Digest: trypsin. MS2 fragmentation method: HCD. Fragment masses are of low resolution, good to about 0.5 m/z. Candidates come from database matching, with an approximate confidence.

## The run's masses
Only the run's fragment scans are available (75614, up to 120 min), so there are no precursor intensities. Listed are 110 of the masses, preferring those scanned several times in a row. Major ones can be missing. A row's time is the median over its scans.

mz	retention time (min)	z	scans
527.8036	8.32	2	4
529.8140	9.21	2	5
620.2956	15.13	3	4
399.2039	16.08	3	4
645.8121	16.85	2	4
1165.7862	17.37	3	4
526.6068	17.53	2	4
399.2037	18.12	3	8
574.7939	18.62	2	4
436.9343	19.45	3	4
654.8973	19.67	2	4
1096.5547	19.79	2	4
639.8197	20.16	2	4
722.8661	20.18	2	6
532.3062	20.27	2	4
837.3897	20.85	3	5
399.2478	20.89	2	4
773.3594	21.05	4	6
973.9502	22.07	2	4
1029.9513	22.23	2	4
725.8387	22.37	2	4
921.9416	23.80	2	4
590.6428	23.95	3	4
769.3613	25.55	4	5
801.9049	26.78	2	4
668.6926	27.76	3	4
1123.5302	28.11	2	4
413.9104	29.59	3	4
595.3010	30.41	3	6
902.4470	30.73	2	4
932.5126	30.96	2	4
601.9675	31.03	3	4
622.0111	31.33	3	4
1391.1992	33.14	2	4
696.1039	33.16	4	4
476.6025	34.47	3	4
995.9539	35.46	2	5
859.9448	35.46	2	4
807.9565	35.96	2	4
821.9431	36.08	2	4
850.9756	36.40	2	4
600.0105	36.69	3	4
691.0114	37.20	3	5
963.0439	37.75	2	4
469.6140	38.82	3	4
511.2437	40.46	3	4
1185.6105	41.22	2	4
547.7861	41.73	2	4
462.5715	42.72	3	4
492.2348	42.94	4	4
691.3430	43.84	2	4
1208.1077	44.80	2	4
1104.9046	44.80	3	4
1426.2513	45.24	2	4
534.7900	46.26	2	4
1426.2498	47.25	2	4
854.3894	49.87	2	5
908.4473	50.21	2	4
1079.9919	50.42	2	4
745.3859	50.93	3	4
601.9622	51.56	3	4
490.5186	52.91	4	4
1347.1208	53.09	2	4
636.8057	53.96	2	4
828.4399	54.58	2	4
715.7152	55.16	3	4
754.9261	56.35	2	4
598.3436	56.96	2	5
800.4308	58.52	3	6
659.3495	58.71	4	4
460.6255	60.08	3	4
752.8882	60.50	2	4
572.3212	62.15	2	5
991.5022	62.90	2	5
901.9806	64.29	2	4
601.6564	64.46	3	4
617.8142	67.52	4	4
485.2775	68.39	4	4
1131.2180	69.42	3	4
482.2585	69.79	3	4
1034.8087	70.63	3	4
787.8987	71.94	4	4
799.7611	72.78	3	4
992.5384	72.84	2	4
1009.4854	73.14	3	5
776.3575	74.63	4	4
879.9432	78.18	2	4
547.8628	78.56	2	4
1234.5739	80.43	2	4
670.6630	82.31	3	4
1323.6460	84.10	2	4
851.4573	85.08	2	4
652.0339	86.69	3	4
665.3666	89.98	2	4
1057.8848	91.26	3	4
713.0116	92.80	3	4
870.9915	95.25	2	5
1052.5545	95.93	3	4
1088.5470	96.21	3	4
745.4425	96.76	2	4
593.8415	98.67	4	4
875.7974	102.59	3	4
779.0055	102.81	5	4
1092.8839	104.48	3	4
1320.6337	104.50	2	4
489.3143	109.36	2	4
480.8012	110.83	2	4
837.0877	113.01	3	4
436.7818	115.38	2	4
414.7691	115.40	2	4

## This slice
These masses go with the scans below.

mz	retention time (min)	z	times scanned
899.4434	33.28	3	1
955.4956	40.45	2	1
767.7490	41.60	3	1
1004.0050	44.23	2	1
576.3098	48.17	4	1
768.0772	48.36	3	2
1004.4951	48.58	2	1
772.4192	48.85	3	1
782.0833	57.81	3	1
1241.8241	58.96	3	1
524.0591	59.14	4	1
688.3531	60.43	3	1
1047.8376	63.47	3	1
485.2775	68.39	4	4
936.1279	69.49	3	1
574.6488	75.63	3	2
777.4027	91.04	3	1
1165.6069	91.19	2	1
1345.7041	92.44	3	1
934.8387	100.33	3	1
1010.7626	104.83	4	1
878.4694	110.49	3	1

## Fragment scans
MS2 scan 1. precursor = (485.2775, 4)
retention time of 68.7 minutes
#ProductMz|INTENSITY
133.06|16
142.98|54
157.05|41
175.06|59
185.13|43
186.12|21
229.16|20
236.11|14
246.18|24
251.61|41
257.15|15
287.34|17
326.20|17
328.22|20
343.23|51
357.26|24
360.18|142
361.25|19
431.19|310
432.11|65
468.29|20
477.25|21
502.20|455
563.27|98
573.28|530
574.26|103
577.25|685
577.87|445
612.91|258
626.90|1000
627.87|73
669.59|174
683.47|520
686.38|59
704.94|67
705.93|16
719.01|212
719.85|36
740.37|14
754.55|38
Best candidate: RAELEAK[+42.0106]LAEVLAAANAR (75%); else [+42.0106]-RAELEAKLAEVLAAANAR (5%)
The site of the modification is ambiguous.
Peak assignments, taking the likeliest candidate: y1-H2O = 157.05, y1 = 175.06, y2 = 246.18, y5²⁺ = 251.61, y3-NH3 = 343.23, b3 = 357.26, y3 = 360.18, y3 13C = 361.25, y4 = 431.19, y4 13C = 432.11, b8²⁺ = 477.25, y5 = 502.20, y6 = 573.28, y6 13C = 574.26, b10²⁺ = 577.25, b11²⁺ = 626.90, b12²⁺ = 683.47, y7 = 686.38, b13²⁺ = 719.01, b14²⁺ = 754.55

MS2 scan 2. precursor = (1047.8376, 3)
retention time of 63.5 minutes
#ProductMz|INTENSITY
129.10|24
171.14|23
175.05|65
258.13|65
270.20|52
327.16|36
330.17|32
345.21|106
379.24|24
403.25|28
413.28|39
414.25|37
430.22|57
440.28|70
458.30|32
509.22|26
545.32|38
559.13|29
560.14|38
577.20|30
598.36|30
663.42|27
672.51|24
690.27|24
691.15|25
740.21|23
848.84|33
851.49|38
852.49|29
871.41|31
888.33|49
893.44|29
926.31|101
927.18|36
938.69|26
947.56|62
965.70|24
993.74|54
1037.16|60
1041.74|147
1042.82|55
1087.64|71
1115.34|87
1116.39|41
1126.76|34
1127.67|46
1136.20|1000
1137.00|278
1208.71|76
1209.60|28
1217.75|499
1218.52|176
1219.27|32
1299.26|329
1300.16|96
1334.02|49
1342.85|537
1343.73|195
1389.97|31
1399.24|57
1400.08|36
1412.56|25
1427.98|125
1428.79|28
Best candidate: SSLGLSYYPTSSTSSVSSSSSSPSSWLTRR (90%)
Peak assignments: b3-H2O = 270.20, b4-H2O = 327.16, b4 = 345.21, b5-H2O = 440.28, b5 = 458.30, b7-H2O = 690.27, b8 = 871.41, y19²⁺ = 993.74, y20²⁺ = 1037.16, y21²⁺ = 1087.64, y22²⁺ = 1136.20, y23²⁺ = 1217.75, y24²⁺ or b26²⁺ = 1299.26, y25²⁺ = 1342.85, y26²⁺ = 1399.24, y27²⁺ = 1427.98

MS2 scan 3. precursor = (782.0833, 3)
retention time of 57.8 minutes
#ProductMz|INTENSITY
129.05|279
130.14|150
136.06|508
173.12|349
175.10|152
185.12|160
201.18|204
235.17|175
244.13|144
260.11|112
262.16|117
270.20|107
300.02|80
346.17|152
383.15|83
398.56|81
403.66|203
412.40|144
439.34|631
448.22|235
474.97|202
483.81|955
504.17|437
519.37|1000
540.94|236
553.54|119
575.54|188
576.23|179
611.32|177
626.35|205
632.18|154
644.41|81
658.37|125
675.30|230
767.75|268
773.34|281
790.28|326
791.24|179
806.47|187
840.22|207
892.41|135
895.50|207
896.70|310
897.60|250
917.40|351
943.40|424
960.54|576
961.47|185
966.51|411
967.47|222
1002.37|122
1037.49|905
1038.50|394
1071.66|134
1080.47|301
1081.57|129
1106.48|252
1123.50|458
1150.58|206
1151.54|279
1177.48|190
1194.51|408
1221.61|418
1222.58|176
Best candidate: RIINEPTAAALAYGLDK[+43.0058]GTGNR (90%)
Peak assignments: a1 = 129.05, immonium Y = 136.06, y1 = 175.10, b2 = 270.20, y3 = 346.17, b3 = 383.15, b8²⁺ = 448.22, b9²⁺ or y14³⁺ = 483.81, y5 = 504.17, b10²⁺ = 519.37, b11²⁺ = 576.23, b12²⁺ = 611.32, b5 = 626.35, y6 = 675.30, y7 = 790.28, y7 13C = 791.24, b7-H2O = 806.47, b8 = 895.50, y9-NH3 = 943.40, y9 = 960.54, y9 13C = 961.47, b9 = 966.51, b9 13C = 967.47, b10 = 1037.49, b10 13C = 1038.50, y10-NH3 = 1106.48, y10 = 1123.50, b11 = 1150.58, y11-NH3 = 1177.48, y11 = 1194.51, b12 = 1221.61, b12 13C = 1222.58

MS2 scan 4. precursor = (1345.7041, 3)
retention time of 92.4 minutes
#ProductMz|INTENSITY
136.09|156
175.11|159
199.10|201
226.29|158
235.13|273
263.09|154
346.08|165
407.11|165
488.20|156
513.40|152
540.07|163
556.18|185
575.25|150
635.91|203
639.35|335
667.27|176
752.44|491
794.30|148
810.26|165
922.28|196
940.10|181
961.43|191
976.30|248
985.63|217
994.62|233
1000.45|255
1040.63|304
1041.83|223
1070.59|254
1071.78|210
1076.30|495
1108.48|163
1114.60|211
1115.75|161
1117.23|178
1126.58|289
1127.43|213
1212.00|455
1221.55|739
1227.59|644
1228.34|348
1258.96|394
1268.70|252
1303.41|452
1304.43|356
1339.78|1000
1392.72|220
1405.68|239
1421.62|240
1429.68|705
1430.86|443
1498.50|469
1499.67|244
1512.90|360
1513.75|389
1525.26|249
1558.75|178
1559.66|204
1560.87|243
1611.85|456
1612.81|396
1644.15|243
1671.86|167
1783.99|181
Best candidate: AEETSNRVINGVVELPKDQAVLIEPFDTVTVQGFYR isolated at M+1 (90%)
Peak assignments: immonium Y = 136.09, y1 = 175.11, b12²⁺ = 635.91, y11²⁺ = 667.27, y24³⁺ = 922.28, b18²⁺ = 976.30, b9 = 1000.45, b19²⁺ = 1040.63, y9 = 1070.59, y9 13C = 1071.78, b20²⁺ = 1076.30, b10 = 1114.60, b10 13C = 1115.75, y21²⁺ = 1212.00, y22²⁺ = 1268.70, b24²⁺ = 1303.41, y12 = 1429.68, y12 13C = 1430.86, y13 = 1558.75, y13 13C = 1559.66, b15 = 1611.85, b15 13C = 1612.81, y14 = 1671.86

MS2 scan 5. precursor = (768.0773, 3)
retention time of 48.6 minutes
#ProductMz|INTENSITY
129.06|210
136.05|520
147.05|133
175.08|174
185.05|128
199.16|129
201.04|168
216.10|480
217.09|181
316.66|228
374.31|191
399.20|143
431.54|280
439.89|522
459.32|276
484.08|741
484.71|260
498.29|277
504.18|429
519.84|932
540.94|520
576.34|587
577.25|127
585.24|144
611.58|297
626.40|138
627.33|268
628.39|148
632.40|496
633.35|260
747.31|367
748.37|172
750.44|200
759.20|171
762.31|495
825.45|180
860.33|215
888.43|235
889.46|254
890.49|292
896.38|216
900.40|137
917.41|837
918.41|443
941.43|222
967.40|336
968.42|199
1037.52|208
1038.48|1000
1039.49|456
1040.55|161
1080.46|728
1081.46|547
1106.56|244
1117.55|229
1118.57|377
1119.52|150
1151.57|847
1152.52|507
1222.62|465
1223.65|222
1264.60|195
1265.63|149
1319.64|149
Against scan 3, the neutral mass is about 42.02 Da lighter. Shared peaks include that scan's b10²⁺, y1 and y5.
Best candidate: RIIN[+0.9840]EPTAAALAYGLDKGTGNR (95%)
Peak assignments: a1 = 129.06, immonium Y = 136.05, y1 = 175.08, y6²⁺ = 316.66, y7²⁺ = 374.31, y9²⁺ = 459.32, b9²⁺ = 484.08, b4 = 498.29, y5 = 504.18, b10²⁺ = 519.84, y10²⁺ = 540.94, y11²⁺ or b11²⁺ = 576.34, b5 = 627.33, y6 = 632.40, y6 13C = 633.35, y7 = 747.31, y7 13C = 748.37, precursor-H2O³⁺ = 762.31, b7 = 825.45, y8 = 860.33, b8 = 896.38, y9-NH3 or b17²⁺ = 900.40, y9 = 917.41, y9 13C = 918.41, b9 = 967.40, b9 13C = 968.42, b10 = 1038.48, b10 13C = 1039.49, y10 = 1080.46, y10 13C = 1081.46, b11 or y11 = 1151.57, b12 = 1222.62, b12 13C = 1223.65, y12 = 1264.60, y12 13C = 1265.63

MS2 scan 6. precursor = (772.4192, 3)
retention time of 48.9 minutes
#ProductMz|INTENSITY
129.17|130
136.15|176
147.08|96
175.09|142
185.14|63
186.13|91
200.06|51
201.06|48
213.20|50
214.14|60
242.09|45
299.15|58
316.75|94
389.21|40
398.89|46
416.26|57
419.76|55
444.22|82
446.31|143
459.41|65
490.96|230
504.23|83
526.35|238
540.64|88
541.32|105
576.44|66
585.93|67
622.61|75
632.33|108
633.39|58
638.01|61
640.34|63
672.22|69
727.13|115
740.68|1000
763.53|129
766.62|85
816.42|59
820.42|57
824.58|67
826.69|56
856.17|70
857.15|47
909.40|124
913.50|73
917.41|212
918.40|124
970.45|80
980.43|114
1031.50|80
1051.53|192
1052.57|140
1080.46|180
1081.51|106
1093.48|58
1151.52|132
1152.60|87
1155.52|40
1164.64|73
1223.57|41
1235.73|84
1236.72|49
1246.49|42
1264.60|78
Compared with scan 5, this peptide measures about 13.03 Da heavier. Shared peaks include scan 5's y5, y6, y6²⁺, y9, y9²⁺, y10, y10²⁺ and y12. Moved by the same mass, divided by the ion's charge: scan 5's b5 to 640.34, b8 to 909.40, b9 to 980.43, b9²⁺ to 490.96, b10 to 1051.53.
Best candidate: RIINE[+14.0157]PTAAALAYGLDKGTGNR (55%); else R[+14.0157]IINEPTAAALAYGLDKGTGNR (30%)
The site of the modification is ambiguous.
Peak assignments, taking the likeliest candidate: y1 = 175.09, a2 = 242.09, y6²⁺ = 316.75, b7²⁺ = 419.76, y9²⁺ = 459.41, b9²⁺ = 490.96, y5 = 504.23, b10²⁺ = 526.35, y10²⁺ = 540.64, y11²⁺ = 576.44, y6 = 632.33, y6 13C = 633.39, b5 = 640.34, precursor-H2O³⁺ = 766.62, b7-H2O = 820.42, b8 = 909.40, y9 = 917.41, y9 13C = 918.40, b9 = 980.43, b10 = 1051.53, b10 13C = 1052.57, y10 = 1080.46, y10 13C = 1081.51, y11 = 1151.52, y11 13C = 1152.60, b11 = 1164.64, b12 = 1235.73, b12 13C = 1236.72, y12 = 1264.60

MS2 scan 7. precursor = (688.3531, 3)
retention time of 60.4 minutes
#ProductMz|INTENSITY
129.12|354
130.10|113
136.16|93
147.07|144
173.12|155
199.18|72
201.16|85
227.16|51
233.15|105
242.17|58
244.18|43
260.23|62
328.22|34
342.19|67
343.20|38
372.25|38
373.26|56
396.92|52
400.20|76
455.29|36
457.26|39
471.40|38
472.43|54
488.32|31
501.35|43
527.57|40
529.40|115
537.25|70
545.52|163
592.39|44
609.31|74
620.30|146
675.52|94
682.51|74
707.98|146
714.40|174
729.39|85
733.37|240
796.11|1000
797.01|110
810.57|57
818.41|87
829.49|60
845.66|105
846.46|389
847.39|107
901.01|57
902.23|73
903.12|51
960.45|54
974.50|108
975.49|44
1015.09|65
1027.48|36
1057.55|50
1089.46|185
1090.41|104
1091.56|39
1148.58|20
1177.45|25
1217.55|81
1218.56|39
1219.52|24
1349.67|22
Best candidate: RGADGYLLKDMEPEDLLK (99%)
Peak assignments: a1 or y1-H2O = 129.12, immonium Y = 136.16, y1 = 147.07, y2-H2O = 242.17, y2 = 260.23, y3 = 373.26, b4 = 400.20, b5 = 457.26, y4 = 488.32, b10²⁺ or y9²⁺ = 545.52, y10²⁺ = 609.31, b6 = 620.30, b12²⁺ = 675.52, y6 = 714.40, b7 = 733.37, a8 = 818.41, b8-NH3 = 829.49, b15²⁺ = 845.66, b8 = 846.46, b8 13C = 847.39, y8 or b9 = 974.50, y9 or b10 = 1089.46, y10 = 1217.55, y10 13C = 1218.56, b12 = 1349.67

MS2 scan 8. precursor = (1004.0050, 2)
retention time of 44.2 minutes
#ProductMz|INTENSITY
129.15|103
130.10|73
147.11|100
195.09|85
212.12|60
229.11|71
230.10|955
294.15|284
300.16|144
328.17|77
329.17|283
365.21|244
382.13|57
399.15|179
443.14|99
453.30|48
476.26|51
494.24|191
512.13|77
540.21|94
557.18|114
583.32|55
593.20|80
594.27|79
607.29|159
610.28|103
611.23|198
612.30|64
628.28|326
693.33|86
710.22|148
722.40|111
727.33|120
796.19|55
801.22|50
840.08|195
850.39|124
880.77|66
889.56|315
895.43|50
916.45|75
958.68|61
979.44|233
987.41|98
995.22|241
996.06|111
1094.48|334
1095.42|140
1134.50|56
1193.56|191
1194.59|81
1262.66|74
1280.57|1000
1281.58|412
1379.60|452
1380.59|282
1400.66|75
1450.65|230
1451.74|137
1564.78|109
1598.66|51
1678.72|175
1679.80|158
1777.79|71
Best candidate: TQVNNAVSVDEKDIEAFK (99%)
Peak assignments: y1-H2O = 129.15, y1 = 147.11, b2-H2O = 212.12, b2 = 230.10, y2 = 294.15, b3 = 329.17, y3 = 365.21, b4 = 443.14, y4-H2O = 476.26, y4 = 494.24, b5-NH3 = 540.21, b5 = 557.18, y5 = 607.29, b6-H2O = 610.28, b6-NH3 = 611.23, b6-NH3 13C = 612.30, b6 = 628.28, b7-NH3 = 710.22, y6 = 722.40, b7 = 727.33, y15²⁺ = 840.08, y7 = 850.39, y16²⁺ = 889.56, b9-H2O = 895.43, y8 = 979.44, precursor-H2O²⁺ = 995.22, y9 = 1094.48, y9 13C = 1095.42, y10 = 1193.56, y10 13C = 1194.59, y11-H2O = 1262.66, y11 = 1280.57, y11 13C = 1281.58, y12 = 1379.60, y12 13C = 1380.59, b13 = 1400.66, y13 = 1450.65, y13 13C = 1451.74, y14 = 1564.78, y15 = 1678.72, y15 13C = 1679.80, y16 = 1777.79

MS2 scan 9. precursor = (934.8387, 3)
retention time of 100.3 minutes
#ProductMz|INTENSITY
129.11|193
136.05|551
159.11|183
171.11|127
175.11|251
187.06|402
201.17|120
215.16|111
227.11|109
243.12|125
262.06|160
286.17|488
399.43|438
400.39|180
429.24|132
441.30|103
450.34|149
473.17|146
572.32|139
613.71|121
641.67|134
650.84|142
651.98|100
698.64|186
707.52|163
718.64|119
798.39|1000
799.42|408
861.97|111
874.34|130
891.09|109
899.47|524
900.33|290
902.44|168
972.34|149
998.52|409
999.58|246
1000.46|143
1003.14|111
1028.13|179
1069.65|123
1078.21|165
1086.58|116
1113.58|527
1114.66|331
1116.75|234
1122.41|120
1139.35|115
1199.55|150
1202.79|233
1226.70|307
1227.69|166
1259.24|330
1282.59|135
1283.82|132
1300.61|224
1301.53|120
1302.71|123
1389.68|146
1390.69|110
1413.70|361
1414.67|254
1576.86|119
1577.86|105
Best candidate: DAVLGDFRPDLTLYLDVTPEVGLKR (99%)
Peak assignments: immonium Y = 136.05, a2 = 159.11, y1 = 175.11, b2 = 187.06, y8²⁺ = 450.34, y4 = 473.17, y5 = 572.32, b12²⁺ = 650.84, b13²⁺ = 707.52, y7 = 798.39, y7 13C = 799.42, b8 = 874.34, y8 = 899.47, y8 13C = 900.33, y9 = 998.52, y9 13C = 999.58, b18²⁺ = 1003.14, b10 = 1086.58, y10 = 1113.58, y10 13C = 1114.66, y19²⁺ = 1116.75, b11 = 1199.55, y21²⁺ = 1202.79, y11 = 1226.70, y11 13C = 1227.69, y22²⁺ = 1259.24, b12-H2O = 1282.59, b12 = 1300.61, b12 13C = 1301.53, y12 = 1389.68, y12 13C = 1390.69, b13 = 1413.70, b13 13C = 1414.67, b14 = 1576.86, b14 13C = 1577.86

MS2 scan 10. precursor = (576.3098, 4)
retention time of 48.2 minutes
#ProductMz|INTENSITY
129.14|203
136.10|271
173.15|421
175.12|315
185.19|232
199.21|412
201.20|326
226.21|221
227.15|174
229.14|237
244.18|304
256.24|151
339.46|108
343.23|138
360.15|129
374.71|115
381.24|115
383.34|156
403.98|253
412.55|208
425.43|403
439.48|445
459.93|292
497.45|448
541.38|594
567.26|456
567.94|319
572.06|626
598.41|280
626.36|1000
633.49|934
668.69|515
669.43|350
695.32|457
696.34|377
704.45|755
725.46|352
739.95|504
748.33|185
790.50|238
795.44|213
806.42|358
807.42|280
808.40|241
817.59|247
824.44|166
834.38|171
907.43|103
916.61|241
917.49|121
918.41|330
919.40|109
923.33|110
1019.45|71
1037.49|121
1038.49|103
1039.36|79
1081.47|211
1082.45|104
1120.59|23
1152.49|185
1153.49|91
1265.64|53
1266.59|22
Same neutral mass as scan 5, at another charge and at about the same time. A modification may sit on another residue here, which would move the fragments between the two sites. Shared peaks include scan 5's y1, y7²⁺ and y10²⁺.
Best candidate: RIINEPTAAALAYGLDKGTGN[+0.9840]R (90%)
Peak assignments: a1 = 129.14, immonium Y = 136.10, y1 = 175.12, y7²⁺ = 374.71, b3 = 383.34, y9²⁺ = 459.93, b4 = 497.45, y10²⁺ = 541.38, precursor-H2O⁴⁺ = 572.06, a5 = 598.41, b5 = 626.36, y12²⁺ or y6 = 633.49, y13²⁺ = 668.69, y14²⁺ = 704.45, y15²⁺ = 739.95, y7 = 748.33, y16²⁺ = 790.50, b7-H2O = 806.42, b7 = 824.44, y9 = 918.41, y9 13C = 919.40, b10-H2O = 1019.45, b10 = 1037.49, y10 = 1081.47, y10 13C = 1082.45, y11 = 1152.49, y11 13C = 1153.49, y12 = 1265.64, y12 13C = 1266.59

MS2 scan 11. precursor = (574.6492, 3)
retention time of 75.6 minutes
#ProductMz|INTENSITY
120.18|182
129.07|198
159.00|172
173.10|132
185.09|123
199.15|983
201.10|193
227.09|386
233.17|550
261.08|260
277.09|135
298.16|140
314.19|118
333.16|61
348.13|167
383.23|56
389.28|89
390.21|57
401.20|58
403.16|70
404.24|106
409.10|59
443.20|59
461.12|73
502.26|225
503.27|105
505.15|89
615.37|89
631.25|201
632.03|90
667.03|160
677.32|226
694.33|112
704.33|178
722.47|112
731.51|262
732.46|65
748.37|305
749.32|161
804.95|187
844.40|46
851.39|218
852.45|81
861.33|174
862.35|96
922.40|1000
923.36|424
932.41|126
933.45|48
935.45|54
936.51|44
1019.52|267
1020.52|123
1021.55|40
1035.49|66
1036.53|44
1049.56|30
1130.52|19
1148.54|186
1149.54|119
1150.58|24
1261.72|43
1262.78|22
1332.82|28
Best candidate: LFKPEGKAELRDYR (98%)
Peak assignments: immonium F = 120.18, y3²⁺ = 227.09, a2 = 233.17, b2 = 261.08, b3 = 389.28, b7²⁺ = 401.20, b5 = 615.37, y5-H2O = 704.33, y5 = 722.47, y12²⁺ = 731.51, y13²⁺ = 804.95, y6 = 851.39, y6 13C = 852.45, y7 = 922.40, y7 13C = 923.36

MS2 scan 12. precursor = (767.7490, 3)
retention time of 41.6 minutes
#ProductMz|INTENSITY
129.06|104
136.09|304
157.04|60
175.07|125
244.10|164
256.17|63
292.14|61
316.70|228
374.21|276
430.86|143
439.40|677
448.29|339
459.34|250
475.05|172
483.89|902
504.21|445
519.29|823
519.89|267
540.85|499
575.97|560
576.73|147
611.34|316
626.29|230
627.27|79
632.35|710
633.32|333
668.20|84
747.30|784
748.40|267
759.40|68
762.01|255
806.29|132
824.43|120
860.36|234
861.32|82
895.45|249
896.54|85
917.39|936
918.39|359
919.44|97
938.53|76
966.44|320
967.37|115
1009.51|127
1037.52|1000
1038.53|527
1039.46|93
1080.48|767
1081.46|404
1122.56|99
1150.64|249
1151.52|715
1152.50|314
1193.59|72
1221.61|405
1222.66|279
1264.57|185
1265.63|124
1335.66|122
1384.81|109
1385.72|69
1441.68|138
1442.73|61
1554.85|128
Against scan 5, this peptide measures about 0.98 Da lighter. The peaks in common include scan 5's y7, y7²⁺, y8, y9, y9²⁺, y10, y10²⁺ and y12.
Best candidate: RIINEPTAAALAYGLDKGTGNR (99%)
Peak assignments: a1 = 129.06, immonium Y = 136.09, y1-H2O = 157.04, y1 = 175.07, y6²⁺ = 316.70, y7²⁺ = 374.21, y8²⁺ = 430.86, b8²⁺ = 448.29, y9²⁺ = 459.34, b9²⁺ = 483.89, y5 = 504.21, b10²⁺ = 519.29, y10²⁺ = 540.85, b11²⁺ = 575.97, b12²⁺ = 611.34, b5 = 626.29, b5 13C = 627.27, y6 = 632.35, y6 13C = 633.32, y13²⁺ = 668.20, y7 = 747.30, y7 13C = 748.40, precursor-H2O³⁺ = 762.01, b7-H2O = 806.29, b7 = 824.43, y8 = 860.36, y8 13C = 861.32, b8 = 895.45, b8 13C = 896.54, y9 = 917.39, y9 13C = 918.39, a9 = 938.53, b9 = 966.44, b9 13C = 967.37, a10 = 1009.51, b10 = 1037.52, b10 13C = 1038.53, y10 = 1080.48, y10 13C = 1081.46, b11 = 1150.64, y11 = 1151.52, y11 13C = 1152.50, a12 = 1193.59, b12 = 1221.61, b12 13C = 1222.66, y12 = 1264.57, y12 13C = 1265.63, y13 = 1335.66, b13 = 1384.81, b13 13C = 1385.72, b14 = 1441.68, b14 13C = 1442.73, b15 = 1554.85

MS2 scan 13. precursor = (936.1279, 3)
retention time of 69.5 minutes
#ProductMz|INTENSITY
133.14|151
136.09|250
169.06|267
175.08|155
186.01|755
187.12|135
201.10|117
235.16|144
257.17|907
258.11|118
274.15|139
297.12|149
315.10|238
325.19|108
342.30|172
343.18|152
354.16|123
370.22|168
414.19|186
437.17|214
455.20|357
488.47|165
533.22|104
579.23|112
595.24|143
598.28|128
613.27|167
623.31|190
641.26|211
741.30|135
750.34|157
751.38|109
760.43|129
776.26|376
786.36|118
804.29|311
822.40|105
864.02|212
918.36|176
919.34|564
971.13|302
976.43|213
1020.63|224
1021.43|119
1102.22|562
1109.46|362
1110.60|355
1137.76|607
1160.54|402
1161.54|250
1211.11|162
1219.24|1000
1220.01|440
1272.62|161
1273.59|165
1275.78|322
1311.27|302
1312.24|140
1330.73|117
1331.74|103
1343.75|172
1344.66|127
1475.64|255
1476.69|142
Best candidate: GQAIYAYVTLNHGEEPSPELYAEVR (99%)
Peak assignments: immonium Y = 136.09, b2-NH3 = 169.06, y1 = 175.08, b2 = 186.01, b3 = 257.17, y2 = 274.15, b4 = 370.22, b5 = 533.22, y6 = 750.34, y15²⁺ = 864.02, y17²⁺ = 971.13, y8 = 976.43, y18²⁺ = 1020.63, y19²⁺ = 1102.22, y20²⁺ = 1137.76, y10 = 1160.54, y10 13C = 1161.54, y21²⁺ = 1219.24, y11-NH3 = 1272.62, y22²⁺ = 1275.78, y23²⁺ = 1311.27, y13 = 1475.64, y13 13C = 1476.69

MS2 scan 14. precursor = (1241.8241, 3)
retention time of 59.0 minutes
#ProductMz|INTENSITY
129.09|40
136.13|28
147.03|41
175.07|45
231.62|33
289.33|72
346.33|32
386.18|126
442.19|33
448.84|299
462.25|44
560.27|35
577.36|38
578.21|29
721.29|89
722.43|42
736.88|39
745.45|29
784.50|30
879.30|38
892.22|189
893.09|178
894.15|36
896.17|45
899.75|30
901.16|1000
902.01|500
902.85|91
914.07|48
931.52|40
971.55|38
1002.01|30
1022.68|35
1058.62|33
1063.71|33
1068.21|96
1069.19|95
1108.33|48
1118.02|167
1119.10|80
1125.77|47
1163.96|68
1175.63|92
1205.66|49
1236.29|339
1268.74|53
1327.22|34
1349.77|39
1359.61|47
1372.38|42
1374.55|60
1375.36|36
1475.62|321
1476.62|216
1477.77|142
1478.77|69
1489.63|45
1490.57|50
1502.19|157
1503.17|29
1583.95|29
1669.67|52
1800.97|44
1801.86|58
Best candidate: RGGDGYDGGYGGFDDYGGYN[+0.9840]NYGYGNDGFDDRMR (35%); else RGGDGYDGGYGGFDDYGGYNNYGYGN[+0.9840]DGFDDRMR (20%); else RGGDGYDGGYGGFDDYGGYNN[+0.9840]YGYGNDGFDDRMR (20%)
The site of the modification is ambiguous.
Peak assignments, taking the likeliest candidate: a1 = 129.09, y1 = 175.07, y3²⁺ = 231.62, b4 = 386.18, y7²⁺ = 448.84, y3 = 462.25, y4-NH3 = 560.27, y4 = 577.36, b7 = 721.29, b7 13C = 722.43, b15²⁺ = 745.45, y7-NH3 = 879.30, y19²⁺ = 1118.02, y20²⁺ = 1175.63, b14 = 1374.55, b14 13C = 1375.36, b15 = 1489.63, b15 13C = 1490.57, y27²⁺ = 1502.19, y30²⁺ = 1669.67

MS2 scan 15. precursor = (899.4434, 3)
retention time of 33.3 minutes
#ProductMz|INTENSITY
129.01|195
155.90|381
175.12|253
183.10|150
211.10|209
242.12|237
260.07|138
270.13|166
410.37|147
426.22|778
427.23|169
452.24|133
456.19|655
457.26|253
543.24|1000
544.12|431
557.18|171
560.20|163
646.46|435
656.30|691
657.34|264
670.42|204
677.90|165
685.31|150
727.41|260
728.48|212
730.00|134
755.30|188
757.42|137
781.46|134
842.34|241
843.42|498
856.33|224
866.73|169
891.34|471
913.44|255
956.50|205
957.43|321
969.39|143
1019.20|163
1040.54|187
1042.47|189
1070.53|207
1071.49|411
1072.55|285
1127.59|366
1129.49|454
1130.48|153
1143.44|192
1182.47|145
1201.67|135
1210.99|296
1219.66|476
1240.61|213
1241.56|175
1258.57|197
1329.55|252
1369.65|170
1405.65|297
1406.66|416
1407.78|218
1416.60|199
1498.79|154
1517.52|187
Best candidate: ASTPAQ[+0.9840]RQQASLEEQNNDALSPAIR (35%); else ASTPAQRQQ[+0.9840]ASLEEQNNDALSPAIR (30%); else ASTPAQRQ[+0.9840]QASLEEQNNDALSPAIR (30%)
The site of the modification is ambiguous.
Peak assignments, taking the likeliest candidate: y1 = 175.12, b3-H2O = 242.12, b3 = 260.07, y2-H2O = 270.13, y4 = 456.19, y4 13C = 457.26, y5 = 543.24, y5 13C = 544.12, b6 = 557.18, y6 = 656.30, y6 13C = 657.34, b13²⁺ or a7 = 685.31, y7 = 727.41, y8 = 842.34, y9 = 956.50, b9 = 969.39, b10 = 1040.54, y10 = 1070.53, b11 = 1127.59, b12 = 1240.61, b12 13C = 1241.56, b13 = 1369.65

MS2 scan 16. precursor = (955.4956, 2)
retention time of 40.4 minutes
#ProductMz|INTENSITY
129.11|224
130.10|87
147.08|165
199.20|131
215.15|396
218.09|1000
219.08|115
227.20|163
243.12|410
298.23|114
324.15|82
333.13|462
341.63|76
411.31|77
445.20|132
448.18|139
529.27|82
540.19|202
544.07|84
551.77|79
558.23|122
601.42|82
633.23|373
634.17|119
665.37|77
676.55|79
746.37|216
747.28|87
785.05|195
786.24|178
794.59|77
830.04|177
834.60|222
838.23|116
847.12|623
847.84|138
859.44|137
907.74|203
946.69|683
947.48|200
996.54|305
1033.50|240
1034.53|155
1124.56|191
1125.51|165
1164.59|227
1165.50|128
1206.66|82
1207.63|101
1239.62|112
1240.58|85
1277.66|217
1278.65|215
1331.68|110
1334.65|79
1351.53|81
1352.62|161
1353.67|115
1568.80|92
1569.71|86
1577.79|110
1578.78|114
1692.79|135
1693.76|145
Best candidate: EIVSELDKHIIGQDN[+0.9840]AK (99%)
Peak assignments: y1-H2O = 129.11, y1 = 147.08, a2 = 215.15, y2 = 218.09, b2 = 243.12, b3-H2O = 324.15, y3 = 333.13, b4-H2O = 411.31, y4 = 448.18, b5-H2O = 540.19, b5 = 558.23, y6 = 633.23, y6 13C = 634.17, y7 = 746.37, y7 13C = 747.28, y14²⁺ = 785.05, y15²⁺ = 834.60, b15²⁺ = 847.12, y8 = 859.44, precursor-H2O²⁺ = 946.69, y9 = 996.54, b9-H2O = 1033.50, b9-H2O 13C = 1034.53, y10 = 1124.56, y10 13C = 1125.51, b10 = 1164.59, b10 13C = 1165.50, y11 = 1239.62, y11 13C = 1240.58, b11 = 1277.66, b11 13C = 1278.65, y12 = 1352.62, y12 13C = 1353.67, y14 = 1568.80, y14 13C = 1569.71, b14 = 1577.79, b14 13C = 1578.78, b15 = 1692.79, b15 13C = 1693.76

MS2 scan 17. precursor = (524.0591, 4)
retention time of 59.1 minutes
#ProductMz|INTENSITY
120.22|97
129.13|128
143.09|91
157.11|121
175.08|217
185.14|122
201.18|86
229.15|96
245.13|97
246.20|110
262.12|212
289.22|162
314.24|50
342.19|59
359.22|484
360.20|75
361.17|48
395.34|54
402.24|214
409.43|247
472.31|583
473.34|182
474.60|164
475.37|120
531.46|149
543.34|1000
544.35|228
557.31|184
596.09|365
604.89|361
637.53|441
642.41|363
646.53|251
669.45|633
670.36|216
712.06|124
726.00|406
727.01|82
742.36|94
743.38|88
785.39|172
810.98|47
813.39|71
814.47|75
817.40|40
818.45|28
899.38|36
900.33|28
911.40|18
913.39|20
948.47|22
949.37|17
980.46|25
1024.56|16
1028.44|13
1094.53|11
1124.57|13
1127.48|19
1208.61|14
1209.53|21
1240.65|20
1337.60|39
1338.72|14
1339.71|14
Best candidate: KGKLPIVNENDELVAIIAR isolated at M+1 (98%)
Peak assignments: y1-H2O = 157.11, y1 = 175.08, y2-NH3 = 229.15, y2 = 246.20, b3 = 314.24, y3-NH3 = 342.19, y3 = 359.22, y3 13C = 360.20, y4 = 472.31, y4 13C = 473.34, y5 = 543.34, y5 13C = 544.35, y10²⁺ = 557.31, b11-H2O²⁺ = 596.09, b11²⁺ = 604.89, b6 = 637.53, y6 = 642.41, b12²⁺ = 669.45, b13²⁺ = 726.00, y14²⁺ = 785.39, b15²⁺ = 810.98, b11 = 1208.61, b12 = 1337.60

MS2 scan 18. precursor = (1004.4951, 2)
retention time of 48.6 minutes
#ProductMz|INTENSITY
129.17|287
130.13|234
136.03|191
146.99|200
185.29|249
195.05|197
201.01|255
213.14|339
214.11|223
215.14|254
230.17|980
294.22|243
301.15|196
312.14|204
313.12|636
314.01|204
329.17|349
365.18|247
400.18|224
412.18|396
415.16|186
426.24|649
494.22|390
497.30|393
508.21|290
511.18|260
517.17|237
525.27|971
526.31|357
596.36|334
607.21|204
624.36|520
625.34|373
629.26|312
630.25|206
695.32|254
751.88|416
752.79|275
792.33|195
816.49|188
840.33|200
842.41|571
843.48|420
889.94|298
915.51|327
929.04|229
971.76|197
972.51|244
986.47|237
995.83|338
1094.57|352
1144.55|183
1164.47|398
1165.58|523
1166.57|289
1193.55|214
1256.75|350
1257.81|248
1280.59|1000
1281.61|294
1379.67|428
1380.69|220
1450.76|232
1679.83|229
Relative to scan 8, this peptide measures about 0.98 Da heavier. The peaks in common include that scan's y5, y9, y10, y11, y12, y13, y15²⁺ and y16²⁺.
Best candidate: TQVN[+0.9840]NAVSVDEKDIEAFK (60%); else TQVNN[+0.9840]AVSVDEKDIEAFK (35%)
The site of the modification is ambiguous.
Peak assignments, taking the likeliest candidate: y1-H2O = 129.17, y1 = 146.99, b2-NH3 = 213.14, b2 = 230.17, y2 = 294.22, a3 = 301.15, b3-NH3 = 312.14, b3 = 329.17, y3 = 365.18, b4-H2O = 426.24, y4 = 494.22, y5 = 607.21, b6 = 629.26, y15²⁺ = 840.33, y16²⁺ = 889.94, precursor-H2O²⁺ = 995.83, y9 = 1094.57, y10 = 1193.55, y11 = 1280.59, y11 13C = 1281.61, y12 = 1379.67, y12 13C = 1380.69, y13 = 1450.76, y15 = 1679.83

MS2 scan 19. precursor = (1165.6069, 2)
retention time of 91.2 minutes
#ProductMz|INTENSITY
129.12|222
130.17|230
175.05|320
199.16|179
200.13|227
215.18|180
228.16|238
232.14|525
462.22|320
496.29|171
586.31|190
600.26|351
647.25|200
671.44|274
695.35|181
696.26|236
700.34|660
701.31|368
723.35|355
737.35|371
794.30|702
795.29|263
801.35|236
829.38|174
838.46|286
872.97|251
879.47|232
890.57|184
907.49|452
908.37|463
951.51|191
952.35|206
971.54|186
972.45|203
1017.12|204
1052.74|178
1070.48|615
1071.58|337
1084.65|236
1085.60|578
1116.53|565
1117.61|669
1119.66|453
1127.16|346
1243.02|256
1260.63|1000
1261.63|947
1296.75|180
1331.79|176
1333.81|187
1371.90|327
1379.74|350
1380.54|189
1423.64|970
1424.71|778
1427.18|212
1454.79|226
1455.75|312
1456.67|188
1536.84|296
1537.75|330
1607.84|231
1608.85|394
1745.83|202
Best candidate: VQTQEHAIYPLVISWFADGR (90%)
Peak assignments: y1 = 175.05, a2 = 200.13, b2 = 228.16, y2 = 232.14, b5 = 586.31, a6 = 695.35, b6 = 723.35, b7 = 794.30, b7 13C = 795.29, y7 = 838.46, y15²⁺ = 872.97, a8 = 879.47, b8 = 907.49, y8 = 951.51, b9 = 1070.48, b9 13C = 1071.58, y19²⁺ = 1116.53, y11 = 1260.63, y11 13C = 1261.63, b12 = 1379.74, y12 = 1423.64, y12 13C = 1424.71, y13 = 1536.84, y13 13C = 1537.75, y14 = 1607.84

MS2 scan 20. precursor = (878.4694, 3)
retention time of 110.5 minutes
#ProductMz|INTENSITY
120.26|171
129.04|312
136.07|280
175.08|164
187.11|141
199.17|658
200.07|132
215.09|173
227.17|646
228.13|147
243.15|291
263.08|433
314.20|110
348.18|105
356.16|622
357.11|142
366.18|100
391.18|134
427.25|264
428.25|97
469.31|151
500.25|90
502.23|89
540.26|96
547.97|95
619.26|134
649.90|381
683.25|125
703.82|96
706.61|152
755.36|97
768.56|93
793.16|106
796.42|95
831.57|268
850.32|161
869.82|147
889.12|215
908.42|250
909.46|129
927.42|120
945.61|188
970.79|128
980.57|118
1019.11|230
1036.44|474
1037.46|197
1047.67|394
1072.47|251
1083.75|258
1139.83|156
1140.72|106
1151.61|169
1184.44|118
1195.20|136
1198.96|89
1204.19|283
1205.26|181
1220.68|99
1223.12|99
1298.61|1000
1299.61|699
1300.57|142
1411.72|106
Best candidate: ILELAGFLDSYIPEPERAIDKPF (99%)
Peak assignments: immonium Y = 136.07, a2 = 199.17, b2 = 227.17, y2 = 263.08, b3 = 356.16, b3 13C = 357.11, y3 = 391.18, b4 = 469.31, b5 = 540.26, y5 = 619.26, y11²⁺ = 649.90, y12²⁺ = 706.61, y14²⁺ = 831.57, y15²⁺ = 889.12, y16²⁺ = 945.61, y17²⁺ = 1019.11, y18²⁺ = 1047.67, y9 = 1072.47, y20²⁺ = 1139.83, y21-H2O²⁺ = 1195.20, y21²⁺ = 1204.19, y11 = 1298.61, y11 13C = 1299.61, y12 = 1411.72

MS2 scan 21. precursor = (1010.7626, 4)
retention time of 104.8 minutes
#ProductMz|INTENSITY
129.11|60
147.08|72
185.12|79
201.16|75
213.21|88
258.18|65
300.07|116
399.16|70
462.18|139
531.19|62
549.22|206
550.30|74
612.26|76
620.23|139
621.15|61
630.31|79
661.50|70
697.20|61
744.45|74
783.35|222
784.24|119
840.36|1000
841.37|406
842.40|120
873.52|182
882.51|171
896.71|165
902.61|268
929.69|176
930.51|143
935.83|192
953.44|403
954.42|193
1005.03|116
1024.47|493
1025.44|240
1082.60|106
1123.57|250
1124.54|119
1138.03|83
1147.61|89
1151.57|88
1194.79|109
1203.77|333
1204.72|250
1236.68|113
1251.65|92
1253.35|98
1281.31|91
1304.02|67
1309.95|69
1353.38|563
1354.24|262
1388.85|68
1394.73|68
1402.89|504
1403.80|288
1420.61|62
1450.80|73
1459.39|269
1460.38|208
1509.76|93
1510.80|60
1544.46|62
Best candidate: ISDNTVMTTSRDVLETLGTDKQPSDVLVALGYASWEK (99%)
Peak assignments: y1-H2O = 129.11, y1 = 147.08, b2 = 201.16, y2-H2O = 258.18, y3 = 462.18, y4 = 549.22, y4 13C = 550.30, b6-H2O = 612.26, y5 = 620.23, y5 13C = 621.15, b6 = 630.31, b12²⁺ = 661.50, y6 = 783.35, y6 13C = 784.24, y7 = 840.36, y7 13C = 841.37, b16²⁺ = 882.51, b25³⁺ = 902.61, y8 = 953.44, y8 13C = 954.42, y9 = 1024.47, y9 13C = 1025.44, y20²⁺ = 1082.60, y10 = 1123.57, y10 13C = 1124.54, b22-H2O²⁺ = 1194.79, b22²⁺ = 1203.77, y11 = 1236.68, y36³⁺ = 1309.95, b25²⁺ = 1353.38, b26²⁺ = 1402.89, b13 = 1420.61, y13 = 1450.80, b27²⁺ = 1459.39, b29²⁺ = 1544.46

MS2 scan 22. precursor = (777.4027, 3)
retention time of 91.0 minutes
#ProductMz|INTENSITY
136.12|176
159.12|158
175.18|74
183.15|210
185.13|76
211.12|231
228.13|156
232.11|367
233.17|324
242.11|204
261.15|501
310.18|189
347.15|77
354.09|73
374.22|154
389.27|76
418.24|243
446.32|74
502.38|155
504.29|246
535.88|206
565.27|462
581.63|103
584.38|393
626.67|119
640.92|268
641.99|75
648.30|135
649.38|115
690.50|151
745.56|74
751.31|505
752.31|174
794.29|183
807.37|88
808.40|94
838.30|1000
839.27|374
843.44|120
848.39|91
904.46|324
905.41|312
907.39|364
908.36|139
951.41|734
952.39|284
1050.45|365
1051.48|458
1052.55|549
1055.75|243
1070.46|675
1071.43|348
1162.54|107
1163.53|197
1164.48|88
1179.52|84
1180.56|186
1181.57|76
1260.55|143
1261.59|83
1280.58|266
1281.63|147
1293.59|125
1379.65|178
The same neutral mass as scan 19, in a different charge state and at about the same time. Recurring here: that scan's b8, b9, b12, y1, y2, y7, y8 and y11.
Best candidate: VQTQEHAIYPLVISWFADGR (99%)
Peak assignments: immonium Y = 136.12, immonium W = 159.12, y1 = 175.18, b2-NH3 = 211.12, b2 = 228.13, y2 = 232.11, y3 = 347.15, y4 = 418.24, b9²⁺ = 535.88, y5 = 565.27, b10²⁺ = 584.38, b11²⁺ = 640.92, b12²⁺ = 690.50, y6 = 751.31, y6 13C = 752.31, b7 = 794.29, y7 = 838.30, y7 13C = 839.27, b8 = 907.39, b8 13C = 908.36, y8 = 951.41, y8 13C = 952.39, y9 = 1050.45, b9 = 1070.46, b9 13C = 1071.43, y10 = 1163.53, y10 13C = 1164.48, y11 = 1260.55, y11 13C = 1261.59, b11 = 1280.58, b11 13C = 1281.63, b12 = 1379.65

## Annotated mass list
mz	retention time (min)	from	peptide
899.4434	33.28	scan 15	ASTPAQ[+0.9840]RQQASLEEQNNDALSPAIR (site uncertain)
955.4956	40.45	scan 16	EIVSELDKHIIGQDN[+0.9840]AK
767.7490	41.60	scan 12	RIINEPTAAALAYGLDKGTGNR
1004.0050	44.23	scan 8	TQVNNAVSVDEKDIEAFK
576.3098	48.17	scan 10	RIINEPTAAALAYGLDKGTGN[+0.9840]R
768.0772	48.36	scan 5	RIIN[+0.9840]EPTAAALAYGLDKGTGNR
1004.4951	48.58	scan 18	TQVN[+0.9840]NAVSVDEKDIEAFK (site uncertain)
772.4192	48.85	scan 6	RIINE[+14.0157]PTAAALAYGLDKGTGNR (site uncertain)
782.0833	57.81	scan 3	RIINEPTAAALAYGLDK[+43.0058]GTGNR
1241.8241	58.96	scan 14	RGGDGYDGGYGGFDDYGGYN[+0.9840]NYGYGNDGFDDRMR (only a guess)
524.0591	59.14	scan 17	KGKLPIVNENDELVAIIAR isolated at M+1
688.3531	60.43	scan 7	RGADGYLLKDMEPEDLLK
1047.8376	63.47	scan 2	SSLGLSYYPTSSTSSVSSSSSSPSSWLTRR
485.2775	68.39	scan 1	RAELEAK[+42.0106]LAEVLAAANAR (site uncertain)
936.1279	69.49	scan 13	GQAIYAYVTLNHGEEPSPELYAEVR
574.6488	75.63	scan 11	LFKPEGKAELRDYR
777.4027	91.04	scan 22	VQTQEHAIYPLVISWFADGR
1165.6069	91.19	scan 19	VQTQEHAIYPLVISWFADGR
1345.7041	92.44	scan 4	AEETSNRVINGVVELPKDQAVLIEPFDTVTVQGFYR isolated at M+1
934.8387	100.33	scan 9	DAVLGDFRPDLTLYLDVTPEVGLKR
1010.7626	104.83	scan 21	ISDNTVMTTSRDVLETLGTDKQPSDVLVALGYASWEK
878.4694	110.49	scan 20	ILELAGFLDSYIPEPERAIDKPF